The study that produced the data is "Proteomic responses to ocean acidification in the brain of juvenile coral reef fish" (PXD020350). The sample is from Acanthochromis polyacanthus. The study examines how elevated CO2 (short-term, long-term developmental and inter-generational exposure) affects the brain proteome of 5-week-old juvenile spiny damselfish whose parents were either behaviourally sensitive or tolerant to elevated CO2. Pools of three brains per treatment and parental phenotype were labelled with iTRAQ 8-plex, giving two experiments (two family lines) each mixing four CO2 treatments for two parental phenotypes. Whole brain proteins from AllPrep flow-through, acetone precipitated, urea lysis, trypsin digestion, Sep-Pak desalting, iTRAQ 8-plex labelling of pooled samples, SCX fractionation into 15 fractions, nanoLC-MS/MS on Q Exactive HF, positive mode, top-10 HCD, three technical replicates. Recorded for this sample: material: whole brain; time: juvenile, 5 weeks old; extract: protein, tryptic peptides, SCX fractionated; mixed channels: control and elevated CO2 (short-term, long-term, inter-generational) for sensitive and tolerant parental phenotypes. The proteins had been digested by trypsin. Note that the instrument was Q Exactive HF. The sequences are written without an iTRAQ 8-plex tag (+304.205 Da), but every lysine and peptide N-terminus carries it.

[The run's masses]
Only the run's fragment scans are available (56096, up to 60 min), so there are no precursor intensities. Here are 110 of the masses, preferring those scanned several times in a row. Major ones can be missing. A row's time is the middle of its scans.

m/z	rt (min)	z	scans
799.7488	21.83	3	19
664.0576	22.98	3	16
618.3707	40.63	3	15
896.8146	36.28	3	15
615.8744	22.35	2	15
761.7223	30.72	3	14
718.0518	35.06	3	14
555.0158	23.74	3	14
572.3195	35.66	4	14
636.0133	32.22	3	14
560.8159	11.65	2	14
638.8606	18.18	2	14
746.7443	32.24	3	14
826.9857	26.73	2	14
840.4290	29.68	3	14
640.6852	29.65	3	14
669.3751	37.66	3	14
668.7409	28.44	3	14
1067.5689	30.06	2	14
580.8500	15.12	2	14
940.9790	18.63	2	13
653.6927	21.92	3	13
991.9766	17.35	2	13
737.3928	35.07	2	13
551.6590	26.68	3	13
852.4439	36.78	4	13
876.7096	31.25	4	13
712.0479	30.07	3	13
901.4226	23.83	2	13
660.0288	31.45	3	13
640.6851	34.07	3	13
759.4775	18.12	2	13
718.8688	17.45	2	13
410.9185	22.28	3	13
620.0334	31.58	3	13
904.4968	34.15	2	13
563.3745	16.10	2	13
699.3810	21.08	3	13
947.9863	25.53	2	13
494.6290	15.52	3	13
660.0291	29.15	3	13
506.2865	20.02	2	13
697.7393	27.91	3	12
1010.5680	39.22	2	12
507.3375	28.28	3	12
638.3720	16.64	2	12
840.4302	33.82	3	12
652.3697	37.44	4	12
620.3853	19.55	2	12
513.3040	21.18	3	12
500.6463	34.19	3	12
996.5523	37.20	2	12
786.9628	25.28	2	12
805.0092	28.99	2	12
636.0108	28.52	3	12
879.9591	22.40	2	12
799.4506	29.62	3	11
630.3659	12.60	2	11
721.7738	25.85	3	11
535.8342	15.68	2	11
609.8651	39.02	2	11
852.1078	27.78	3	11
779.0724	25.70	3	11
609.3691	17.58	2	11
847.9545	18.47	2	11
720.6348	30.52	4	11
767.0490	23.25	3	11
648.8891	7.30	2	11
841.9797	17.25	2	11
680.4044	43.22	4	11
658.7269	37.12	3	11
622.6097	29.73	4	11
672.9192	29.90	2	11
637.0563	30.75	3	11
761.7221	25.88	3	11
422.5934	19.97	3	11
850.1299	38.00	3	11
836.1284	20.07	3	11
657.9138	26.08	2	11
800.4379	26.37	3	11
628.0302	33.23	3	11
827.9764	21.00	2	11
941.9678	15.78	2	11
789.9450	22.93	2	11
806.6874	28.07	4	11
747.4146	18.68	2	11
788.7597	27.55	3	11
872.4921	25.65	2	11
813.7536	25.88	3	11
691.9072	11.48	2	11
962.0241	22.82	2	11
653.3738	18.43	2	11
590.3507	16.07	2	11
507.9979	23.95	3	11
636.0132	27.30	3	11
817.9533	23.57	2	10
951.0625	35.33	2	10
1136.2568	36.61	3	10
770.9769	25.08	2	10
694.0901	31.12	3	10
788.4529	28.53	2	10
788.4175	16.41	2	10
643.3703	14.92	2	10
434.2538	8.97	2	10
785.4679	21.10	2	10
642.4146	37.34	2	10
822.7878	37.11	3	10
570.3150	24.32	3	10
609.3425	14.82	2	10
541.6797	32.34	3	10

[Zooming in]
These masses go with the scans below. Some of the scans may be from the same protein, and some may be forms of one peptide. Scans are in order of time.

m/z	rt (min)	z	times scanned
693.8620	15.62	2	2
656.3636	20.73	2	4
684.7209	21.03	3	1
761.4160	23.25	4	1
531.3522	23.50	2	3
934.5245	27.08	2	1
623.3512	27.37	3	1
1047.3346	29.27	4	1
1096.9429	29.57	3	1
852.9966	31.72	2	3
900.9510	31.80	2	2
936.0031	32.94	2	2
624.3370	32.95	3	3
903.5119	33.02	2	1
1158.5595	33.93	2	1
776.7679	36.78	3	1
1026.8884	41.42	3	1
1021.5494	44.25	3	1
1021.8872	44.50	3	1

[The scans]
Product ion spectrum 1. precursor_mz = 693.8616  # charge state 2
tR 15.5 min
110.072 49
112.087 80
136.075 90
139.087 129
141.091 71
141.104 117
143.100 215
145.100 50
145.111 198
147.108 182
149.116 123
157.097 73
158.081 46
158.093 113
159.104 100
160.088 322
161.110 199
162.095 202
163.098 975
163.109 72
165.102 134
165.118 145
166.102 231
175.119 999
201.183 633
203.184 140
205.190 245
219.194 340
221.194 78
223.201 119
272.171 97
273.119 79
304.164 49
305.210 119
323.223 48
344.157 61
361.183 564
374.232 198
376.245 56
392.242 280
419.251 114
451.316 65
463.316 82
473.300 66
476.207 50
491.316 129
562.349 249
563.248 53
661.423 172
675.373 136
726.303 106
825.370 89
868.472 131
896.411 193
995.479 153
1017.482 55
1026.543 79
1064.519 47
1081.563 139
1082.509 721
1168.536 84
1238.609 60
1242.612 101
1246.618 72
Best candidate: SVAVYSDADR [almost certain]
Labelled peaks:
- 175.12: y1
- 361.18: y3
- 476.21: y4
- 563.25: y5
- 726.30: y6
- 825.37: y7
- 896.41: y8
- 995.48: y9
- 392.24: b1
- 491.32: b2
- 562.35: b3
- 661.42: b4
- 1026.54: b7
- 158.09: y1-NH3
- 273.12: y2-NH3
- 344.16: y3-NH3
- 473.30: b2-H2O
- 463.32: a2
- 112.09: Imm-R-NH3
- 136.08: Imm-Y

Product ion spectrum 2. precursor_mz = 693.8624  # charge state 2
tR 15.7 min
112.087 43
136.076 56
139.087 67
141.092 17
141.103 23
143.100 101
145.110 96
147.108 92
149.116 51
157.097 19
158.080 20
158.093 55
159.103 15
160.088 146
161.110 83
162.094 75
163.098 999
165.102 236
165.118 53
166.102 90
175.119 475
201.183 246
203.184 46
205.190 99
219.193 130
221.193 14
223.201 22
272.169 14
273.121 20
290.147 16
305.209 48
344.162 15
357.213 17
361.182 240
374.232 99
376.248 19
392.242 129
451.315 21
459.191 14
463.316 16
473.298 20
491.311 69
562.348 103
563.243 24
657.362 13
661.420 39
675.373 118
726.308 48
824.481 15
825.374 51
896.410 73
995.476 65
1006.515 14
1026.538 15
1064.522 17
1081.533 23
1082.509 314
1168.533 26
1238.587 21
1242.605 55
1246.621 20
Same precursor as scan 1 and at about the same time. The peaks in common include that scan's b7, y1, y3, y5, y6, y7, y8 and y9.
Best candidate: SVAVYSDADR [almost certain]
Labelled peaks:
- 175.12: y1
- 290.15: y2
- 361.18: y3
- 563.24: y5
- 726.31: y6
- 825.37: y7
- 896.41: y8
- 995.48: y9
- 392.24: b1
- 491.31: b2
- 562.35: b3
- 661.42: b4
- 824.48: b5
- 1026.54: b7
- 158.09: y1-NH3
- 273.12: y2-NH3
- 473.30: b2-H2O
- 463.32: a2
- 112.09: Imm-R-NH3
- 136.08: Imm-Y

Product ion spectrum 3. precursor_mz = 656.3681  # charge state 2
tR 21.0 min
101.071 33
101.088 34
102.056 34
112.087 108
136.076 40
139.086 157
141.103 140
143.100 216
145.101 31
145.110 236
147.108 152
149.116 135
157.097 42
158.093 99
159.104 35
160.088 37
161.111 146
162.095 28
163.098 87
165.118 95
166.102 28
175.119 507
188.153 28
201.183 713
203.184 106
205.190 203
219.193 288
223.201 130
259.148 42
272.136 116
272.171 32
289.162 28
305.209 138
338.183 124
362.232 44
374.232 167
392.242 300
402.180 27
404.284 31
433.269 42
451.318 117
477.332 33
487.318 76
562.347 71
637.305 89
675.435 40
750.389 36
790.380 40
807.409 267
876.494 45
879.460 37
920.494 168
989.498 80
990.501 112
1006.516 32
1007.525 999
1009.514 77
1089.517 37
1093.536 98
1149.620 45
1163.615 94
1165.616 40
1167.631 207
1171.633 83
Best candidate: SIGLSNFNR [almost certain]
Labelled peaks:
- 175.12: y1
- 289.16: y2
- 637.31: y5
- 750.39: y6
- 807.41: y7
- 920.49: y8
- 392.24: b1
- 562.35: b3
- 675.44: b4
- 158.09: y1-NH3
- 272.14: y2-NH3
- 790.38: y7-NH3
- 487.32: b2-H2O
- 477.33: a2
- 112.09: Imm-R-NH3

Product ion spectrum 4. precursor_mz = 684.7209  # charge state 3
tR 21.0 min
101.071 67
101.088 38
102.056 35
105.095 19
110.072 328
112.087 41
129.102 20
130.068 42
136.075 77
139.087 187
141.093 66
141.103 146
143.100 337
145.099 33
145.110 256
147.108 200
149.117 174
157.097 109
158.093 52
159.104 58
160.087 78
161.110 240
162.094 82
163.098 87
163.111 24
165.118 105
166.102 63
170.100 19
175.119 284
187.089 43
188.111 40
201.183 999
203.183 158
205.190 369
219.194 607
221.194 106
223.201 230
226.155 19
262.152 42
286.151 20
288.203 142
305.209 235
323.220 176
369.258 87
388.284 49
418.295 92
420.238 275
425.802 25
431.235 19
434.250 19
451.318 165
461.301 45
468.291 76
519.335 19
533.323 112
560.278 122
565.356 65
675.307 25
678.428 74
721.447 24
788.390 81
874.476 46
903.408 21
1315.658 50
Best candidate: KLGELDLDEQQR [highly likely]
Labelled peaks:
- 175.12: y1
- 431.24: y3
- 560.28: y4
- 675.31: y5
- 788.39: y6
- 903.41: y7
- 1315.66: y11
- 369.26: b1++
- 425.80: b2++
- 158.09: y1-NH3
- 286.15: y2-NH3
- 101.07: Imm-Q
- 102.06: Imm-E
- 112.09: Imm-R-NH3

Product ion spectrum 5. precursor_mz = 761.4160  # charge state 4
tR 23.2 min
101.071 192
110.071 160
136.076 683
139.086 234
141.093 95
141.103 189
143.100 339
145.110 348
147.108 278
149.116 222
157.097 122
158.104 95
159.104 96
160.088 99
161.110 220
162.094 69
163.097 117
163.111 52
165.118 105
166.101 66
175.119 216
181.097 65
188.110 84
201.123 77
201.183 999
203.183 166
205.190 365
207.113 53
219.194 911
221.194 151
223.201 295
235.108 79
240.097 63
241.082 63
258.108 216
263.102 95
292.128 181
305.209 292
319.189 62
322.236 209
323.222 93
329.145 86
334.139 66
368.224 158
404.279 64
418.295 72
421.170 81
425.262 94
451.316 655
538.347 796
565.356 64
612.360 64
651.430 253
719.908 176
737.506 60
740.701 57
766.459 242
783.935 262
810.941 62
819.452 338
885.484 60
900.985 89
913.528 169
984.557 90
Best candidate: none found

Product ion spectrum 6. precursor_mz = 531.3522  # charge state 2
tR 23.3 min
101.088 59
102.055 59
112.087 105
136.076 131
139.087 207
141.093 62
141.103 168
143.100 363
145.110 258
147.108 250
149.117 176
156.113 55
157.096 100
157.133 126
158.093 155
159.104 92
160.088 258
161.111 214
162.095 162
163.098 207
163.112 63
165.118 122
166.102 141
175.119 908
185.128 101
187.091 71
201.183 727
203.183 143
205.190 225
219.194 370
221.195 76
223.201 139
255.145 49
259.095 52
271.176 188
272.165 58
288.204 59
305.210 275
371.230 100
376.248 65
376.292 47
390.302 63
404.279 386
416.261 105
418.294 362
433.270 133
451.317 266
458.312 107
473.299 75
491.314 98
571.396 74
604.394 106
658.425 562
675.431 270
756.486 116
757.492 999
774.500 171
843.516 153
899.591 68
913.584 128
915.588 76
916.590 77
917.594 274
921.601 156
Best candidate: VSIAVLR [almost certain]
Labelled peaks:
- 175.12: y1
- 288.20: y2
- 458.31: y4
- 571.40: y5
- 658.43: y6
- 404.28: b1
- 491.31: b2
- 604.39: b3
- 675.43: b4
- 774.50: b5
- 158.09: y1-NH3
- 271.18: y2-NH3
- 473.30: b2-H2O
- 756.49: b5-H2O
- 376.29: a1
- 371.23: int. SIAV
- 112.09: Imm-R-NH3
- 305.21: cleaved tag

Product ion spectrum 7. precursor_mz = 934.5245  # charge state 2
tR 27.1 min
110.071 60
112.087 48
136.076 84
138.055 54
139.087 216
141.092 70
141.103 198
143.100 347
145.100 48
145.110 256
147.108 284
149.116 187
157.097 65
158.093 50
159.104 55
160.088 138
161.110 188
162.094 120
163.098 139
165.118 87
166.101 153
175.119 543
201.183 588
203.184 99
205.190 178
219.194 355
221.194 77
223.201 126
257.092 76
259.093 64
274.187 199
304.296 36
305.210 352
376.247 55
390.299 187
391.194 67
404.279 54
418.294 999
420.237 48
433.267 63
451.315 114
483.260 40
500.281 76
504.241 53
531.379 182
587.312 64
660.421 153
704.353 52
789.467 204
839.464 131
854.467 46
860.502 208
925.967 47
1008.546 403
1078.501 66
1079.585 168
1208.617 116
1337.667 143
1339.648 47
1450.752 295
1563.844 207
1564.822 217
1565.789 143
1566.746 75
Best candidate: IIEEAPGPGISPEVR [almost certain]
Labelled peaks:
- 175.12: y1
- 274.19: y2
- 500.28: y4
- 587.31: y5
- 854.47: y8
- 1008.55: y10
- 1079.59: y11
- 1208.62: y12
- 1337.67: y13
- 1450.75: y14
- 418.29: b1
- 531.38: b2
- 660.42: b3
- 789.47: b4
- 860.50: b5
- 158.09: y1-NH3
- 483.26: y4-NH3
- 390.30: a1
- 112.09: Imm-R-NH3
- 305.21: cleaved tag

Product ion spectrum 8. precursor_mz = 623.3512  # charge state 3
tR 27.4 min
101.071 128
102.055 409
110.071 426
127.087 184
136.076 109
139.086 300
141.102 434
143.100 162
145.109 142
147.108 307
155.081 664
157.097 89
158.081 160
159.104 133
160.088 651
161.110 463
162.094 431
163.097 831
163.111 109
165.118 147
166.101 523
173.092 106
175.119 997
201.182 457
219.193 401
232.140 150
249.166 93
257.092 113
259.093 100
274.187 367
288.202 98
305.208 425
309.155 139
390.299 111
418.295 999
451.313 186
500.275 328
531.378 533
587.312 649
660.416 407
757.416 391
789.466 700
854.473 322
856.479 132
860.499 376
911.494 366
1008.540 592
The same neutral mass as scan 7, in a different charge state and at about the same time. Shared peaks include scan 7's b4, b5, y1, y2, y4, y5, y8 and y10.
Best candidate: IIEEAPGPGISPEVR [almost certain]
Labelled peaks:
- 175.12: y1
- 274.19: y2
- 500.28: y4
- 587.31: y5
- 757.42: y7
- 854.47: y8
- 911.49: y9
- 1008.54: y10
- 418.30: b1
- 531.38: b2
- 660.42: b3
- 789.47: b4
- 860.50: b5
- 390.30: a1
- 127.09: int. PG-CO
- 155.08: int. PG
- 259.09: int. EE
- 309.16: int. PGPG
- 102.06: Imm-E

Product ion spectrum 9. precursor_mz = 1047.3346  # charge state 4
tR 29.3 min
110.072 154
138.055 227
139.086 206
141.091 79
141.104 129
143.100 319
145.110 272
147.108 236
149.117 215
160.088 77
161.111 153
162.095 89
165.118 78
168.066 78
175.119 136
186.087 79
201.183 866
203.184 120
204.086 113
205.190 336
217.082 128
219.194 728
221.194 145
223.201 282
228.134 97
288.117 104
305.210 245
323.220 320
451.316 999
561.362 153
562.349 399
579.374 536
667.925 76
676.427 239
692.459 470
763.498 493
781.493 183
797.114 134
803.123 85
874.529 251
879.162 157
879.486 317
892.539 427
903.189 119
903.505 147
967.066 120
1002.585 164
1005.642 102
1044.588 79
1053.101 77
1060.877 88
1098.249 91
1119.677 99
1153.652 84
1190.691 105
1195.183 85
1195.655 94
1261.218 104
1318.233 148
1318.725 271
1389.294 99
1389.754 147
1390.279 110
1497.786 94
Best candidate: RRPVPLNITPIGEGQATSN(+0.98)TIDAASEANLEALQK at M+2 [about even]; RRPVPLNITPIGEGQATSNTIDAASEANLEALQK at M+3 [about even]
The extra dalton could be deamidation or an isotope peak.
Labelled peaks (first sequence):
- 451.32: y1
- 579.37: y2
- 692.46: y3
- 763.50: y4
- 892.54: y5
- 1005.64: y6
- 1119.68: y7
- 1190.69: y8
- 676.43: b9++
- 781.49: b11++
- 874.53: b13++
- 967.07: b15++
- 1002.59: b16++
- 1053.10: b17++
- 1261.22: b21++
- 1318.73: b22++
- 879.49: b22+++
- 1389.75: b24++
- 1497.79: b26++
- 1098.25: b29+++
- 561.36: y2-H2O
- 562.35: y2-NH3
- 667.93: b9-NH3++
- 1044.59: b17-NH3++
- 1195.66: b20-H2O++
- 186.09: int. GQ
- 217.08: int. N(+0.98)T
- 228.13: int. LN
- 288.12: int. ASE
- 305.21: cleaved tag

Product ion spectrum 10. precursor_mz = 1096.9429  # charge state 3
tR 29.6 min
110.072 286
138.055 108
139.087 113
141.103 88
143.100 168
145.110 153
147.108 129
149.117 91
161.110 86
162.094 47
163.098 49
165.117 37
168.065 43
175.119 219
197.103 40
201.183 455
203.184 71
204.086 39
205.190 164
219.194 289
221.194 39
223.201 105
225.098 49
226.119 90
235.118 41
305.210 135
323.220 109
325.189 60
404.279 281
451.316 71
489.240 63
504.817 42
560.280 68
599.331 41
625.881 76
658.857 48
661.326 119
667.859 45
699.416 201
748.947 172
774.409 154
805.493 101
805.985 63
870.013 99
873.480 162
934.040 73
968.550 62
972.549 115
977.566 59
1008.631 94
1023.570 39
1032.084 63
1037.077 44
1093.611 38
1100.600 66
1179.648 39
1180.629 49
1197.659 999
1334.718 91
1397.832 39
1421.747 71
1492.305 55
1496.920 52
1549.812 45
Best candidate: unassigned

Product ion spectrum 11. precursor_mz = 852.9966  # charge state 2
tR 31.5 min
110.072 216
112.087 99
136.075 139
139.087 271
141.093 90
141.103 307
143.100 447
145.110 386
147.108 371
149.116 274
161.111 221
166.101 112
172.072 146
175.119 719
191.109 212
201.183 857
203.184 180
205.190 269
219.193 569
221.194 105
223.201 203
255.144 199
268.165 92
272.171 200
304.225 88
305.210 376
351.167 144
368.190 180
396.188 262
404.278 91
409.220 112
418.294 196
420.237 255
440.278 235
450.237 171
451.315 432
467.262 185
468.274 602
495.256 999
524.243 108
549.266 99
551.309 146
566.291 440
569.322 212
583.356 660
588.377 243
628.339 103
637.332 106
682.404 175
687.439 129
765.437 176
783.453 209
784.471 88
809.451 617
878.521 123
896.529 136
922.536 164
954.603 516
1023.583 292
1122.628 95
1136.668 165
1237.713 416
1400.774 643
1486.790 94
Best candidate: YTITIPEPLTPR [almost certain]
Labelled peaks:
- 175.12: y1
- 272.17: y2
- 583.36: y5
- 809.45: y7
- 922.54: y8
- 1023.58: y9
- 1136.67: y10
- 1237.71: y11
- 468.27: b1
- 569.32: b2
- 682.40: b3
- 783.45: b4
- 896.53: b5
- 1122.63: b7
- 255.14: y2-NH3
- 551.31: b2-H2O
- 765.44: b4-H2O
- 878.52: b5-H2O
- 440.28: a1
- 112.09: Imm-R-NH3
- 136.08: Imm-Y
- 305.21: cleaved tag

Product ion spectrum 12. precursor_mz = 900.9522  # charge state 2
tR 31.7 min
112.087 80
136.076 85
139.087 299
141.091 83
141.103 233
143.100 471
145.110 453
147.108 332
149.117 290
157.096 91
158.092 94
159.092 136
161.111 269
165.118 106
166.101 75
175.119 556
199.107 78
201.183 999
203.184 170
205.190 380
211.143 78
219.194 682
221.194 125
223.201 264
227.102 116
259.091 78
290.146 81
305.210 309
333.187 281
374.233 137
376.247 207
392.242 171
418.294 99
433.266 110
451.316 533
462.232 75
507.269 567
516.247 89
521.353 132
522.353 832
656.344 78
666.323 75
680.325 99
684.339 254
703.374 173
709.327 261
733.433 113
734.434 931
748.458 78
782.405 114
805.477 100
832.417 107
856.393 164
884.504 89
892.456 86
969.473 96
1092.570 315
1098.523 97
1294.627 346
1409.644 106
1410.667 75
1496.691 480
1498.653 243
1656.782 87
Best candidate: SDSDFLEQLESAR [almost certain]
Labelled peaks:
- 175.12: y1
- 333.19: y3
- 462.23: y4
- 703.37: y6
- 832.42: y7
- 1092.57: y9
- 1294.63: y11
- 1409.64: y12
- 392.24: b1
- 507.27: b2
- 709.33: b4
- 856.39: b5
- 969.47: b6
- 1098.52: b7
- 158.09: y1-NH3
- 112.09: Imm-R-NH3
- 305.21: cleaved tag

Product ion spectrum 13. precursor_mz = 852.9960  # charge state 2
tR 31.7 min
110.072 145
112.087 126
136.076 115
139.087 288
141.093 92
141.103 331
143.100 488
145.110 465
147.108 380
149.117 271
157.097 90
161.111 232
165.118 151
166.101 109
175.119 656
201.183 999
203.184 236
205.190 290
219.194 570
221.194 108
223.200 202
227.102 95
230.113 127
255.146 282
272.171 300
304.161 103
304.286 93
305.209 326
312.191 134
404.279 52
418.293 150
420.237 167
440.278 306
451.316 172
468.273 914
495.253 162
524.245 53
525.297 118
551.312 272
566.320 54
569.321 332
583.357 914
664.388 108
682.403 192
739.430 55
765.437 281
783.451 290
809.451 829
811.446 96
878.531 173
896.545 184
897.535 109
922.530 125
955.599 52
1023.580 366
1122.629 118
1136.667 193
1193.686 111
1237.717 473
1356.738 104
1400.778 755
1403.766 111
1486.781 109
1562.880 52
The same precursor as scan 11 and at about the same time. Recurring here: scan 11's y1, y2, y5, y7, y8, y9, y10 and y11.
Best candidate: YTITIPEPLTPR [almost certain]
Labelled peaks:
- 175.12: y1
- 272.17: y2
- 583.36: y5
- 809.45: y7
- 922.53: y8
- 1023.58: y9
- 1136.67: y10
- 1237.72: y11
- 468.27: b1
- 569.32: b2
- 682.40: b3
- 783.45: b4
- 896.55: b5
- 1122.63: b7
- 255.15: y2-NH3
- 566.32: y5-NH3
- 551.31: b2-H2O
- 664.39: b3-H2O
- 765.44: b4-H2O
- 878.53: b5-H2O
- 440.28: a1
- 227.10: int. PE
- 312.19: int. TIP
- 112.09: Imm-R-NH3
- 136.08: Imm-Y

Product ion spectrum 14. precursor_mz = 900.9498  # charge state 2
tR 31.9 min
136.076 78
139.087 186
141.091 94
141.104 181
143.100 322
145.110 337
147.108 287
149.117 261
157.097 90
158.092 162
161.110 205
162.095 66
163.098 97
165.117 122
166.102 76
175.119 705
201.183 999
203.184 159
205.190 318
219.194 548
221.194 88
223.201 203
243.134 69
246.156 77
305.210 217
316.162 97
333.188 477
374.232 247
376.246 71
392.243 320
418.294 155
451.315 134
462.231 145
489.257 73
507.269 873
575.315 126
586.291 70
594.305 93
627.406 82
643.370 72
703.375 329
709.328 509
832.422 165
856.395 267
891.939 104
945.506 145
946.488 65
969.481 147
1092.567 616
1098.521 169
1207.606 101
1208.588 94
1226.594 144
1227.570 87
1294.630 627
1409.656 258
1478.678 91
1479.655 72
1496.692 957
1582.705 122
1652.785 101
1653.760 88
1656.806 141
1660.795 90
Same precursor as scan 12 and at about the same time. The peaks in common include that scan's y1, y3, y4, y6, y7, y9, y11 and y12.
Best candidate: SDSDFLEQLESAR [almost certain]
Labelled peaks:
- 175.12: y1
- 246.16: y2
- 333.19: y3
- 462.23: y4
- 575.32: y5
- 703.38: y6
- 832.42: y7
- 945.51: y8
- 1092.57: y9
- 1207.61: y10
- 1294.63: y11
- 1409.66: y12
- 392.24: b1
- 507.27: b2
- 594.31: b3
- 709.33: b4
- 856.40: b5
- 969.48: b6
- 1098.52: b7
- 1226.59: b8
- 158.09: y1-NH3
- 316.16: y3-NH3
- 489.26: b2-H2O
- 1208.59: b8-H2O
- 891.94: parent-H2O++
- 243.13: int. LE
- 305.21: cleaved tag

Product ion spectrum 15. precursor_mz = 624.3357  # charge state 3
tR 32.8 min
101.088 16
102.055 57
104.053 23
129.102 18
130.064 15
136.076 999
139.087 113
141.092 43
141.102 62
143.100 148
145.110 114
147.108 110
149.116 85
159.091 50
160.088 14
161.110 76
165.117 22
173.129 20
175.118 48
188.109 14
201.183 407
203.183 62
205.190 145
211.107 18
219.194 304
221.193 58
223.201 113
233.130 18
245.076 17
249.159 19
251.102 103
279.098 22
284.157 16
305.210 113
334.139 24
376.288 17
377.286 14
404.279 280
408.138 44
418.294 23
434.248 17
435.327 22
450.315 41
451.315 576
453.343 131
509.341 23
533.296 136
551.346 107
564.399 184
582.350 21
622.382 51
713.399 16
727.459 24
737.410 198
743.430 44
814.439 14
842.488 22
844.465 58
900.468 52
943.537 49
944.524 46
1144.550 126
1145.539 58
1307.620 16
Best candidate: VFADYEDYIK [almost certain]
Labelled peaks:
- 451.32: y1
- 564.40: y2
- 727.46: y3
- 842.49: y4
- 404.28: b1
- 551.35: b2
- 622.38: b3
- 737.41: b4
- 900.47: b5
- 1144.55: b7
- 376.29: a1
- 245.08: int. ED
- 251.10: int. DY-CO
- 279.10: int. DY
- 334.14: int. FAD
- 408.14: int. DYE
- 102.06: Imm-E
- 136.08: Imm-Y
- 305.21: cleaved tag

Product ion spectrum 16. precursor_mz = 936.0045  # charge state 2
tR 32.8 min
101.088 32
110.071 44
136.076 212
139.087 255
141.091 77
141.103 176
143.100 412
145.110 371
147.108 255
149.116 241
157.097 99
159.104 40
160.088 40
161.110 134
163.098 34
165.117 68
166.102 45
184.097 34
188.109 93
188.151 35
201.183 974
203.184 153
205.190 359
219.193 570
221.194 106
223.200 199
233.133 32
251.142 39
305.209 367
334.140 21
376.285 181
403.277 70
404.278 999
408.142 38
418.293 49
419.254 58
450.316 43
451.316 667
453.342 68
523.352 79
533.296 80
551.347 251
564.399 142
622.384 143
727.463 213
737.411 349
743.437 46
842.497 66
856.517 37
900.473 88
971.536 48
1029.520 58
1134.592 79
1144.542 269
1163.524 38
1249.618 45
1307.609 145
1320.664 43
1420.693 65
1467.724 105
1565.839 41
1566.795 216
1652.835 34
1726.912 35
Same neutral mass as scan 15, at another charge and at about the same time. Recurring here: that scan's b3, b4, b5, b7, y1, y2, y3 and y4.
Best candidate: VFADYEDYIK [almost certain]
Labelled peaks:
- 451.32: y1
- 564.40: y2
- 727.46: y3
- 842.50: y4
- 971.54: y5
- 1134.59: y6
- 1249.62: y7
- 1320.66: y8
- 1467.72: y9
- 404.28: b1
- 551.35: b2
- 622.38: b3
- 737.41: b4
- 900.47: b5
- 1029.52: b6
- 1144.54: b7
- 1307.61: b8
- 1420.69: b9
- 376.29: a1
- 523.35: a2
- 334.14: int. FAD
- 408.14: int. DYE
- 136.08: Imm-Y
- 305.21: cleaved tag

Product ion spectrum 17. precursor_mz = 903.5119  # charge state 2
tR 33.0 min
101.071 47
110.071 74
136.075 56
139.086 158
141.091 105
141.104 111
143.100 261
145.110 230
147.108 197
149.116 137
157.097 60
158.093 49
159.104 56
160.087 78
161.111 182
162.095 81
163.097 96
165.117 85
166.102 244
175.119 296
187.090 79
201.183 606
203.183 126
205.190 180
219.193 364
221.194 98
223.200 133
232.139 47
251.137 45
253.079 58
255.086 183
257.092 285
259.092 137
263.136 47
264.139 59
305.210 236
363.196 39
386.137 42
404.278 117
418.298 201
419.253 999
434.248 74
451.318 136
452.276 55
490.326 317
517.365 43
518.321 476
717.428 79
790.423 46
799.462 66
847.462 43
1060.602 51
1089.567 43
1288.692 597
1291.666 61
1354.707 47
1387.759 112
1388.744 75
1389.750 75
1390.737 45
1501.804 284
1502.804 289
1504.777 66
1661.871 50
Best candidate: NVPMTLELLQSTR [almost certain]
Labelled peaks:
- 175.12: y1
- 363.20: y3
- 717.43: y6
- 1060.60: y9
- 1288.69: y11
- 1387.76: y12
- 419.25: b1
- 518.32: b2
- 847.46: b5
- 158.09: y1-NH3
- 490.33: a2
- 101.07: Imm-Q
- 305.21: cleaved tag

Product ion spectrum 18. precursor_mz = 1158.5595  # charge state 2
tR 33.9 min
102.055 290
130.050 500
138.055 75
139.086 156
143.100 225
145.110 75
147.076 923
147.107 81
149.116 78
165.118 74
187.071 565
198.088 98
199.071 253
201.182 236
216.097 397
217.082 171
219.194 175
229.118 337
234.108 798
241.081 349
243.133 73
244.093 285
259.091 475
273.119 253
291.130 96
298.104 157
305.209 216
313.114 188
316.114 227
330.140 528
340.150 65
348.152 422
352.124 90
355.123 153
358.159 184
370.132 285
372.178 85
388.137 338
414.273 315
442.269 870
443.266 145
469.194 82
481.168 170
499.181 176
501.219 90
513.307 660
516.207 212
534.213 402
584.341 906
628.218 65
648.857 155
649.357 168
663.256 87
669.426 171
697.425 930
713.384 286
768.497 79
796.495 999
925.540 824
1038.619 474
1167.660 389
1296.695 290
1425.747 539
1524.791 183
Best candidate: HAALVELEEEVEEGEGGSQ [almost certain]
Labelled peaks:
- 147.08: y1
- 234.11: y2
- 291.13: y3
- 348.15: y4
- 534.21: y6
- 663.26: y7
- 442.27: b1
- 513.31: b2
- 584.34: b3
- 697.43: b4
- 796.50: b5
- 925.54: b6
- 1038.62: b7
- 1167.66: b8
- 1296.70: b9
- 648.86: b9++
- 1425.75: b10
- 713.38: b10++
- 130.05: y1-NH3
- 216.10: y2-H2O
- 217.08: y2-NH3
- 273.12: y3-H2O
- 330.14: y4-H2O
- 516.21: y6-H2O
- 414.27: a1
- 768.50: a5
- 187.07: int. EG
- 229.12: int. VE
- 241.08: int. EE-H2O
- 243.13: int. EL
- 244.09: int. GEG
- 259.09: int. EE
- 298.10: int. EEG-H2O
- 316.11: int. EEG
- 340.15: int. EEV-H2O
- 358.16: int. EEV
- 372.18: int. ELE
- 501.22: int. ELEE
- 102.06: Imm-E
- 305.21: cleaved tag
- 649.36: b9++ 13C

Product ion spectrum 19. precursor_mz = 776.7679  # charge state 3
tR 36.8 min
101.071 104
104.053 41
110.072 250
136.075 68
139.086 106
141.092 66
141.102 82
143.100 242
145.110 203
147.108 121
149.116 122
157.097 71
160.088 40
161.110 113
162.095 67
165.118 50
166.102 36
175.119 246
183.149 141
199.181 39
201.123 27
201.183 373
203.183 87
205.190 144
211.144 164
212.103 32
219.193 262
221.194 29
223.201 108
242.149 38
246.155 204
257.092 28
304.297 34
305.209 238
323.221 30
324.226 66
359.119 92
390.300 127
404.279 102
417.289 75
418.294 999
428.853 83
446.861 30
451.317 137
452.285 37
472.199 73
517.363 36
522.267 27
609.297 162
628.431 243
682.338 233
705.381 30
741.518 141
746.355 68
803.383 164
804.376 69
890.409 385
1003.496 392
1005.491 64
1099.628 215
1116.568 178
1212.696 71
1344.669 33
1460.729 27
Best candidate: LPLLQDDIILSGHSFEAR [almost certain]
Labelled peaks:
- 175.12: y1
- 246.16: y2
- 522.27: y4
- 609.30: y5
- 746.36: y6
- 803.38: y7
- 890.41: y8
- 1003.50: y9
- 1116.57: y10
- 1344.67: y12
- 418.29: b1
- 628.43: b3
- 741.52: b4
- 1099.63: b7
- 1212.70: b8
- 390.30: a1
- 183.15: int. PL-CO
- 201.12: int. LS
- 211.14: int. PL
- 242.15: int. LQ
- 324.23: int. PLL
- 359.12: int. QDD
- 452.29: int. PLLQ
- 472.20: int. LQDD
- 682.34: int. PLLQDD
- 101.07: Imm-Q
- 110.07: Imm-H

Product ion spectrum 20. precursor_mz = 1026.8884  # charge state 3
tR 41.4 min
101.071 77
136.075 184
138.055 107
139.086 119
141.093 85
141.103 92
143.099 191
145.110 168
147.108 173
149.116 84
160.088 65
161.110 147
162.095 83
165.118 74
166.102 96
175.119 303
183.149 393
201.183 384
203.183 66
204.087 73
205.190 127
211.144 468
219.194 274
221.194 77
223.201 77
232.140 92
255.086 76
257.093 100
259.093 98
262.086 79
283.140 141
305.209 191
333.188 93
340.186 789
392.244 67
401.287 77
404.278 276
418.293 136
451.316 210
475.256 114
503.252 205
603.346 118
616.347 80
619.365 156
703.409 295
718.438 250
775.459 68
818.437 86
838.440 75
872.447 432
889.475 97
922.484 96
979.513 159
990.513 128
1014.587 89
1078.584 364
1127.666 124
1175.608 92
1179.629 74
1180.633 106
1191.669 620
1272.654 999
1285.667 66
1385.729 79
Best candidate: SNLVGM(+15.99)GVIPLEYLPGQTADSLGLTGR [almost certain]
Labelled peaks:
- 175.12: y1
- 232.14: y2
- 333.19: y3
- 703.41: y7
- 818.44: y8
- 889.48: y9
- 990.51: y10
- 1175.61: y12
- 1272.65: y13
- 1385.73: y14
- 392.24: b1
- 619.37: b3
- 718.44: b4
- 775.46: b5
- 979.51: b7
- 1078.58: b8
- 1191.67: b9
- 872.45: y9-NH3
- 1014.59: b8-CH4SO
- 1127.67: b9-CH4SO
- 183.15: int. IP-CO
- 211.14: int. IP
- 262.09: int. GM(+15.99)G
- 283.14: int. PGQ
- 340.19: int. PLE
- 503.25: int. PLEY
- 101.07: Imm-Q
- 136.08: Imm-Y

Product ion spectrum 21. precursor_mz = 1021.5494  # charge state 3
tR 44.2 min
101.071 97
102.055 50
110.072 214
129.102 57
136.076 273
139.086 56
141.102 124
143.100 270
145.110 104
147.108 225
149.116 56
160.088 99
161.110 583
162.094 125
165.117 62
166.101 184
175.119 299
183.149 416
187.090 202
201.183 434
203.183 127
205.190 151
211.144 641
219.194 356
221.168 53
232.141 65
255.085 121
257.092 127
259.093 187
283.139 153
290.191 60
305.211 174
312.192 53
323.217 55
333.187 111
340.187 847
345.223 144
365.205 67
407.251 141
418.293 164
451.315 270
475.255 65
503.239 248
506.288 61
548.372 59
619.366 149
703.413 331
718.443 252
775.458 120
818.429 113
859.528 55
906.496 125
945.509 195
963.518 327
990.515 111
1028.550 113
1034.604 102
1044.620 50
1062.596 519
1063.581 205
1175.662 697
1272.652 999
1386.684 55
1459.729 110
Relative to scan 20, this peptide measures about 16.02 Da lighter. Recurring here: that scan's b5, y1, y2, y3, y7, y8, y10 and y13. Shifted by that mass: that scan's b7 to 963.52, b9 to 1175.66.
Best candidate: SNLVGMGVIPLEYLPGQTADSLGLTGR [almost certain]
Labelled peaks:
- 175.12: y1
- 232.14: y2
- 333.19: y3
- 703.41: y7
- 818.43: y8
- 990.52: y10
- 1272.65: y13
- 506.29: b2
- 619.37: b3
- 718.44: b4
- 775.46: b5
- 906.50: b6
- 963.52: b7
- 1062.60: b8
- 1175.66: b9
- 945.51: b7-H2O
- 283.14: int. PGQ
- 340.19: int. PLE
- 101.07: Imm-Q
- 102.06: Imm-E
- 136.08: Imm-Y
- 305.21: cleaved tag

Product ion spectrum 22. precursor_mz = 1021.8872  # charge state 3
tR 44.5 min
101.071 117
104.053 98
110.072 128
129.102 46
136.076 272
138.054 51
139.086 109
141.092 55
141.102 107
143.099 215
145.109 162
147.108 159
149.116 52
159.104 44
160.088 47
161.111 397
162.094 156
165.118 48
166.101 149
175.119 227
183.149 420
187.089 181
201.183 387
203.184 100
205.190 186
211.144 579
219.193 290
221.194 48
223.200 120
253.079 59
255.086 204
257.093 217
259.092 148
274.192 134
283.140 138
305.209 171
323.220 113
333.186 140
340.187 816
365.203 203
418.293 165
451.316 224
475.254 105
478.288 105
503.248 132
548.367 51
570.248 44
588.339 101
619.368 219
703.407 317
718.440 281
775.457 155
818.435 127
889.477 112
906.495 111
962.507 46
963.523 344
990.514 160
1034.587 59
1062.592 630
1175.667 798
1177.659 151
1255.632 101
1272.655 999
Best candidate: SNLVGMGVIPLEYLPGQTADSLGLTGR at M+1 [almost certain]
Labelled peaks:
- 175.12: y1
- 333.19: y3
- 703.41: y7
- 818.44: y8
- 889.48: y9
- 990.51: y10
- 1272.66: y13
- 619.37: b3
- 718.44: b4
- 775.46: b5
- 906.50: b6
- 963.52: b7
- 1062.59: b8
- 1175.67: b9
- 1255.63: y13-NH3
- 478.29: a2
- 1034.59: a8
- 183.15: int. IP-CO
- 211.14: int. IP
- 283.14: int. PGQ
- 340.19: int. PLE
- 503.25: int. PLEY
- 570.25: int. PGQTAD
- 101.07: Imm-Q
- 104.05: Imm-M
- 136.08: Imm-Y
- 305.21: cleaved tag

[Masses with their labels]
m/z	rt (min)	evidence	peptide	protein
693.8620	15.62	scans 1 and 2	SVAVYSDADR	Methylcrotonoyl-CoA carboxylase subunit alpha, mitochondrial (A0A3Q1F6I0)
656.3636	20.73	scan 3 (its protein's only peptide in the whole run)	SIGLSNFNR	alcohol dehydrogenase (NADP(+)) (A0A3Q1F934) (rests on one peptide)
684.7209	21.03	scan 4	KLGELDLDEQQR	Dual specificity mitogen-activated protein kinase kinase 2 (A0A3Q1EH06)
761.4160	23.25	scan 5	unassigned	-
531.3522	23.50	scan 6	VSIAVLR	Dual specificity mitogen-activated protein kinase kinase 2 (A0A3Q1EH06)
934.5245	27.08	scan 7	IIEEAPGPGISPEVR	Methylcrotonoyl-CoA carboxylase subunit alpha, mitochondrial (A0A3Q1F6I0)
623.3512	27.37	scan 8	IIEEAPGPGISPEVR	Methylcrotonoyl-CoA carboxylase subunit alpha, mitochondrial (A0A3Q1F6I0)
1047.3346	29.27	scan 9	RRPVPLNITPIGEGQATSN(+0.98)TIDAASEANLEALQK at M+2 (uncertain)	Dual specificity mitogen-activated protein kinase kinase 2 (A0A3Q1EH06)
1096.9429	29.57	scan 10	unassigned	-
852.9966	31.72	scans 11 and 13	YTITIPEPLTPR	Cytoplasmic aconitate hydratase (A0A3Q1G6C3)
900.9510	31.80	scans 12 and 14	SDSDFLEQLESAR	Methylcrotonoyl-CoA carboxylase subunit alpha, mitochondrial (A0A3Q1F6I0)
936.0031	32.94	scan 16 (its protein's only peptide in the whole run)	VFADYEDYIK	Alpha-1,4 glucan phosphorylase (A0A3Q1GCR2) (rests on one peptide)
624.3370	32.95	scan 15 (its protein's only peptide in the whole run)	VFADYEDYIK	Alpha-1,4 glucan phosphorylase (A0A3Q1GCR2) (rests on one peptide)
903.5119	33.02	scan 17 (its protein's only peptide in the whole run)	NVPMTLELLQSTR	Transcription elongation factor (A0A3Q1F7H2) (rests on one peptide)
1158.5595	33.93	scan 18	HAALVELEEEVEEGEGGSQ	Methylcrotonoyl-CoA carboxylase subunit alpha, mitochondrial (A0A3Q1F6I0)
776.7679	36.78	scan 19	LPLLQDDIILSGHSFEAR	Methylcrotonoyl-CoA carboxylase subunit alpha, mitochondrial (A0A3Q1F6I0)
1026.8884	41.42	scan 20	SNLVGM(+15.99)GVIPLEYLPGQTADSLGLTGR	Cytoplasmic aconitate hydratase (A0A3Q1G6C3)
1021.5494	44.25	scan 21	SNLVGMGVIPLEYLPGQTADSLGLTGR	Cytoplasmic aconitate hydratase (A0A3Q1G6C3)
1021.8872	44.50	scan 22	SNLVGMGVIPLEYLPGQTADSLGLTGR at M+1	Cytoplasmic aconitate hydratase (A0A3Q1G6C3)

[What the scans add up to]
- Scans 1, 2, 7, 8, 12, 14, 18 and 19: 5 peptides of Methylcrotonoyl-CoA carboxylase subunit alpha, mitochondrial (A0A3Q1F6I0). These scans cover residues 64-73, 209-221, 274-288, 357-374 and 697-715 of its 715 residues.
- Scans 4, 6 and 9: 3 peptides of Dual specificity mitogen-activated protein kinase kinase 2 (A0A3Q1EH06). These scans cover residues 5-50 and 172-178 of its 407 residues.
- Scans 11, 13, 20, 21 and 22: 2 peptides of Cytoplasmic aconitate hydratase (A0A3Q1G6C3). These scans cover residues 810-836 and 839-850 of its 894 residues.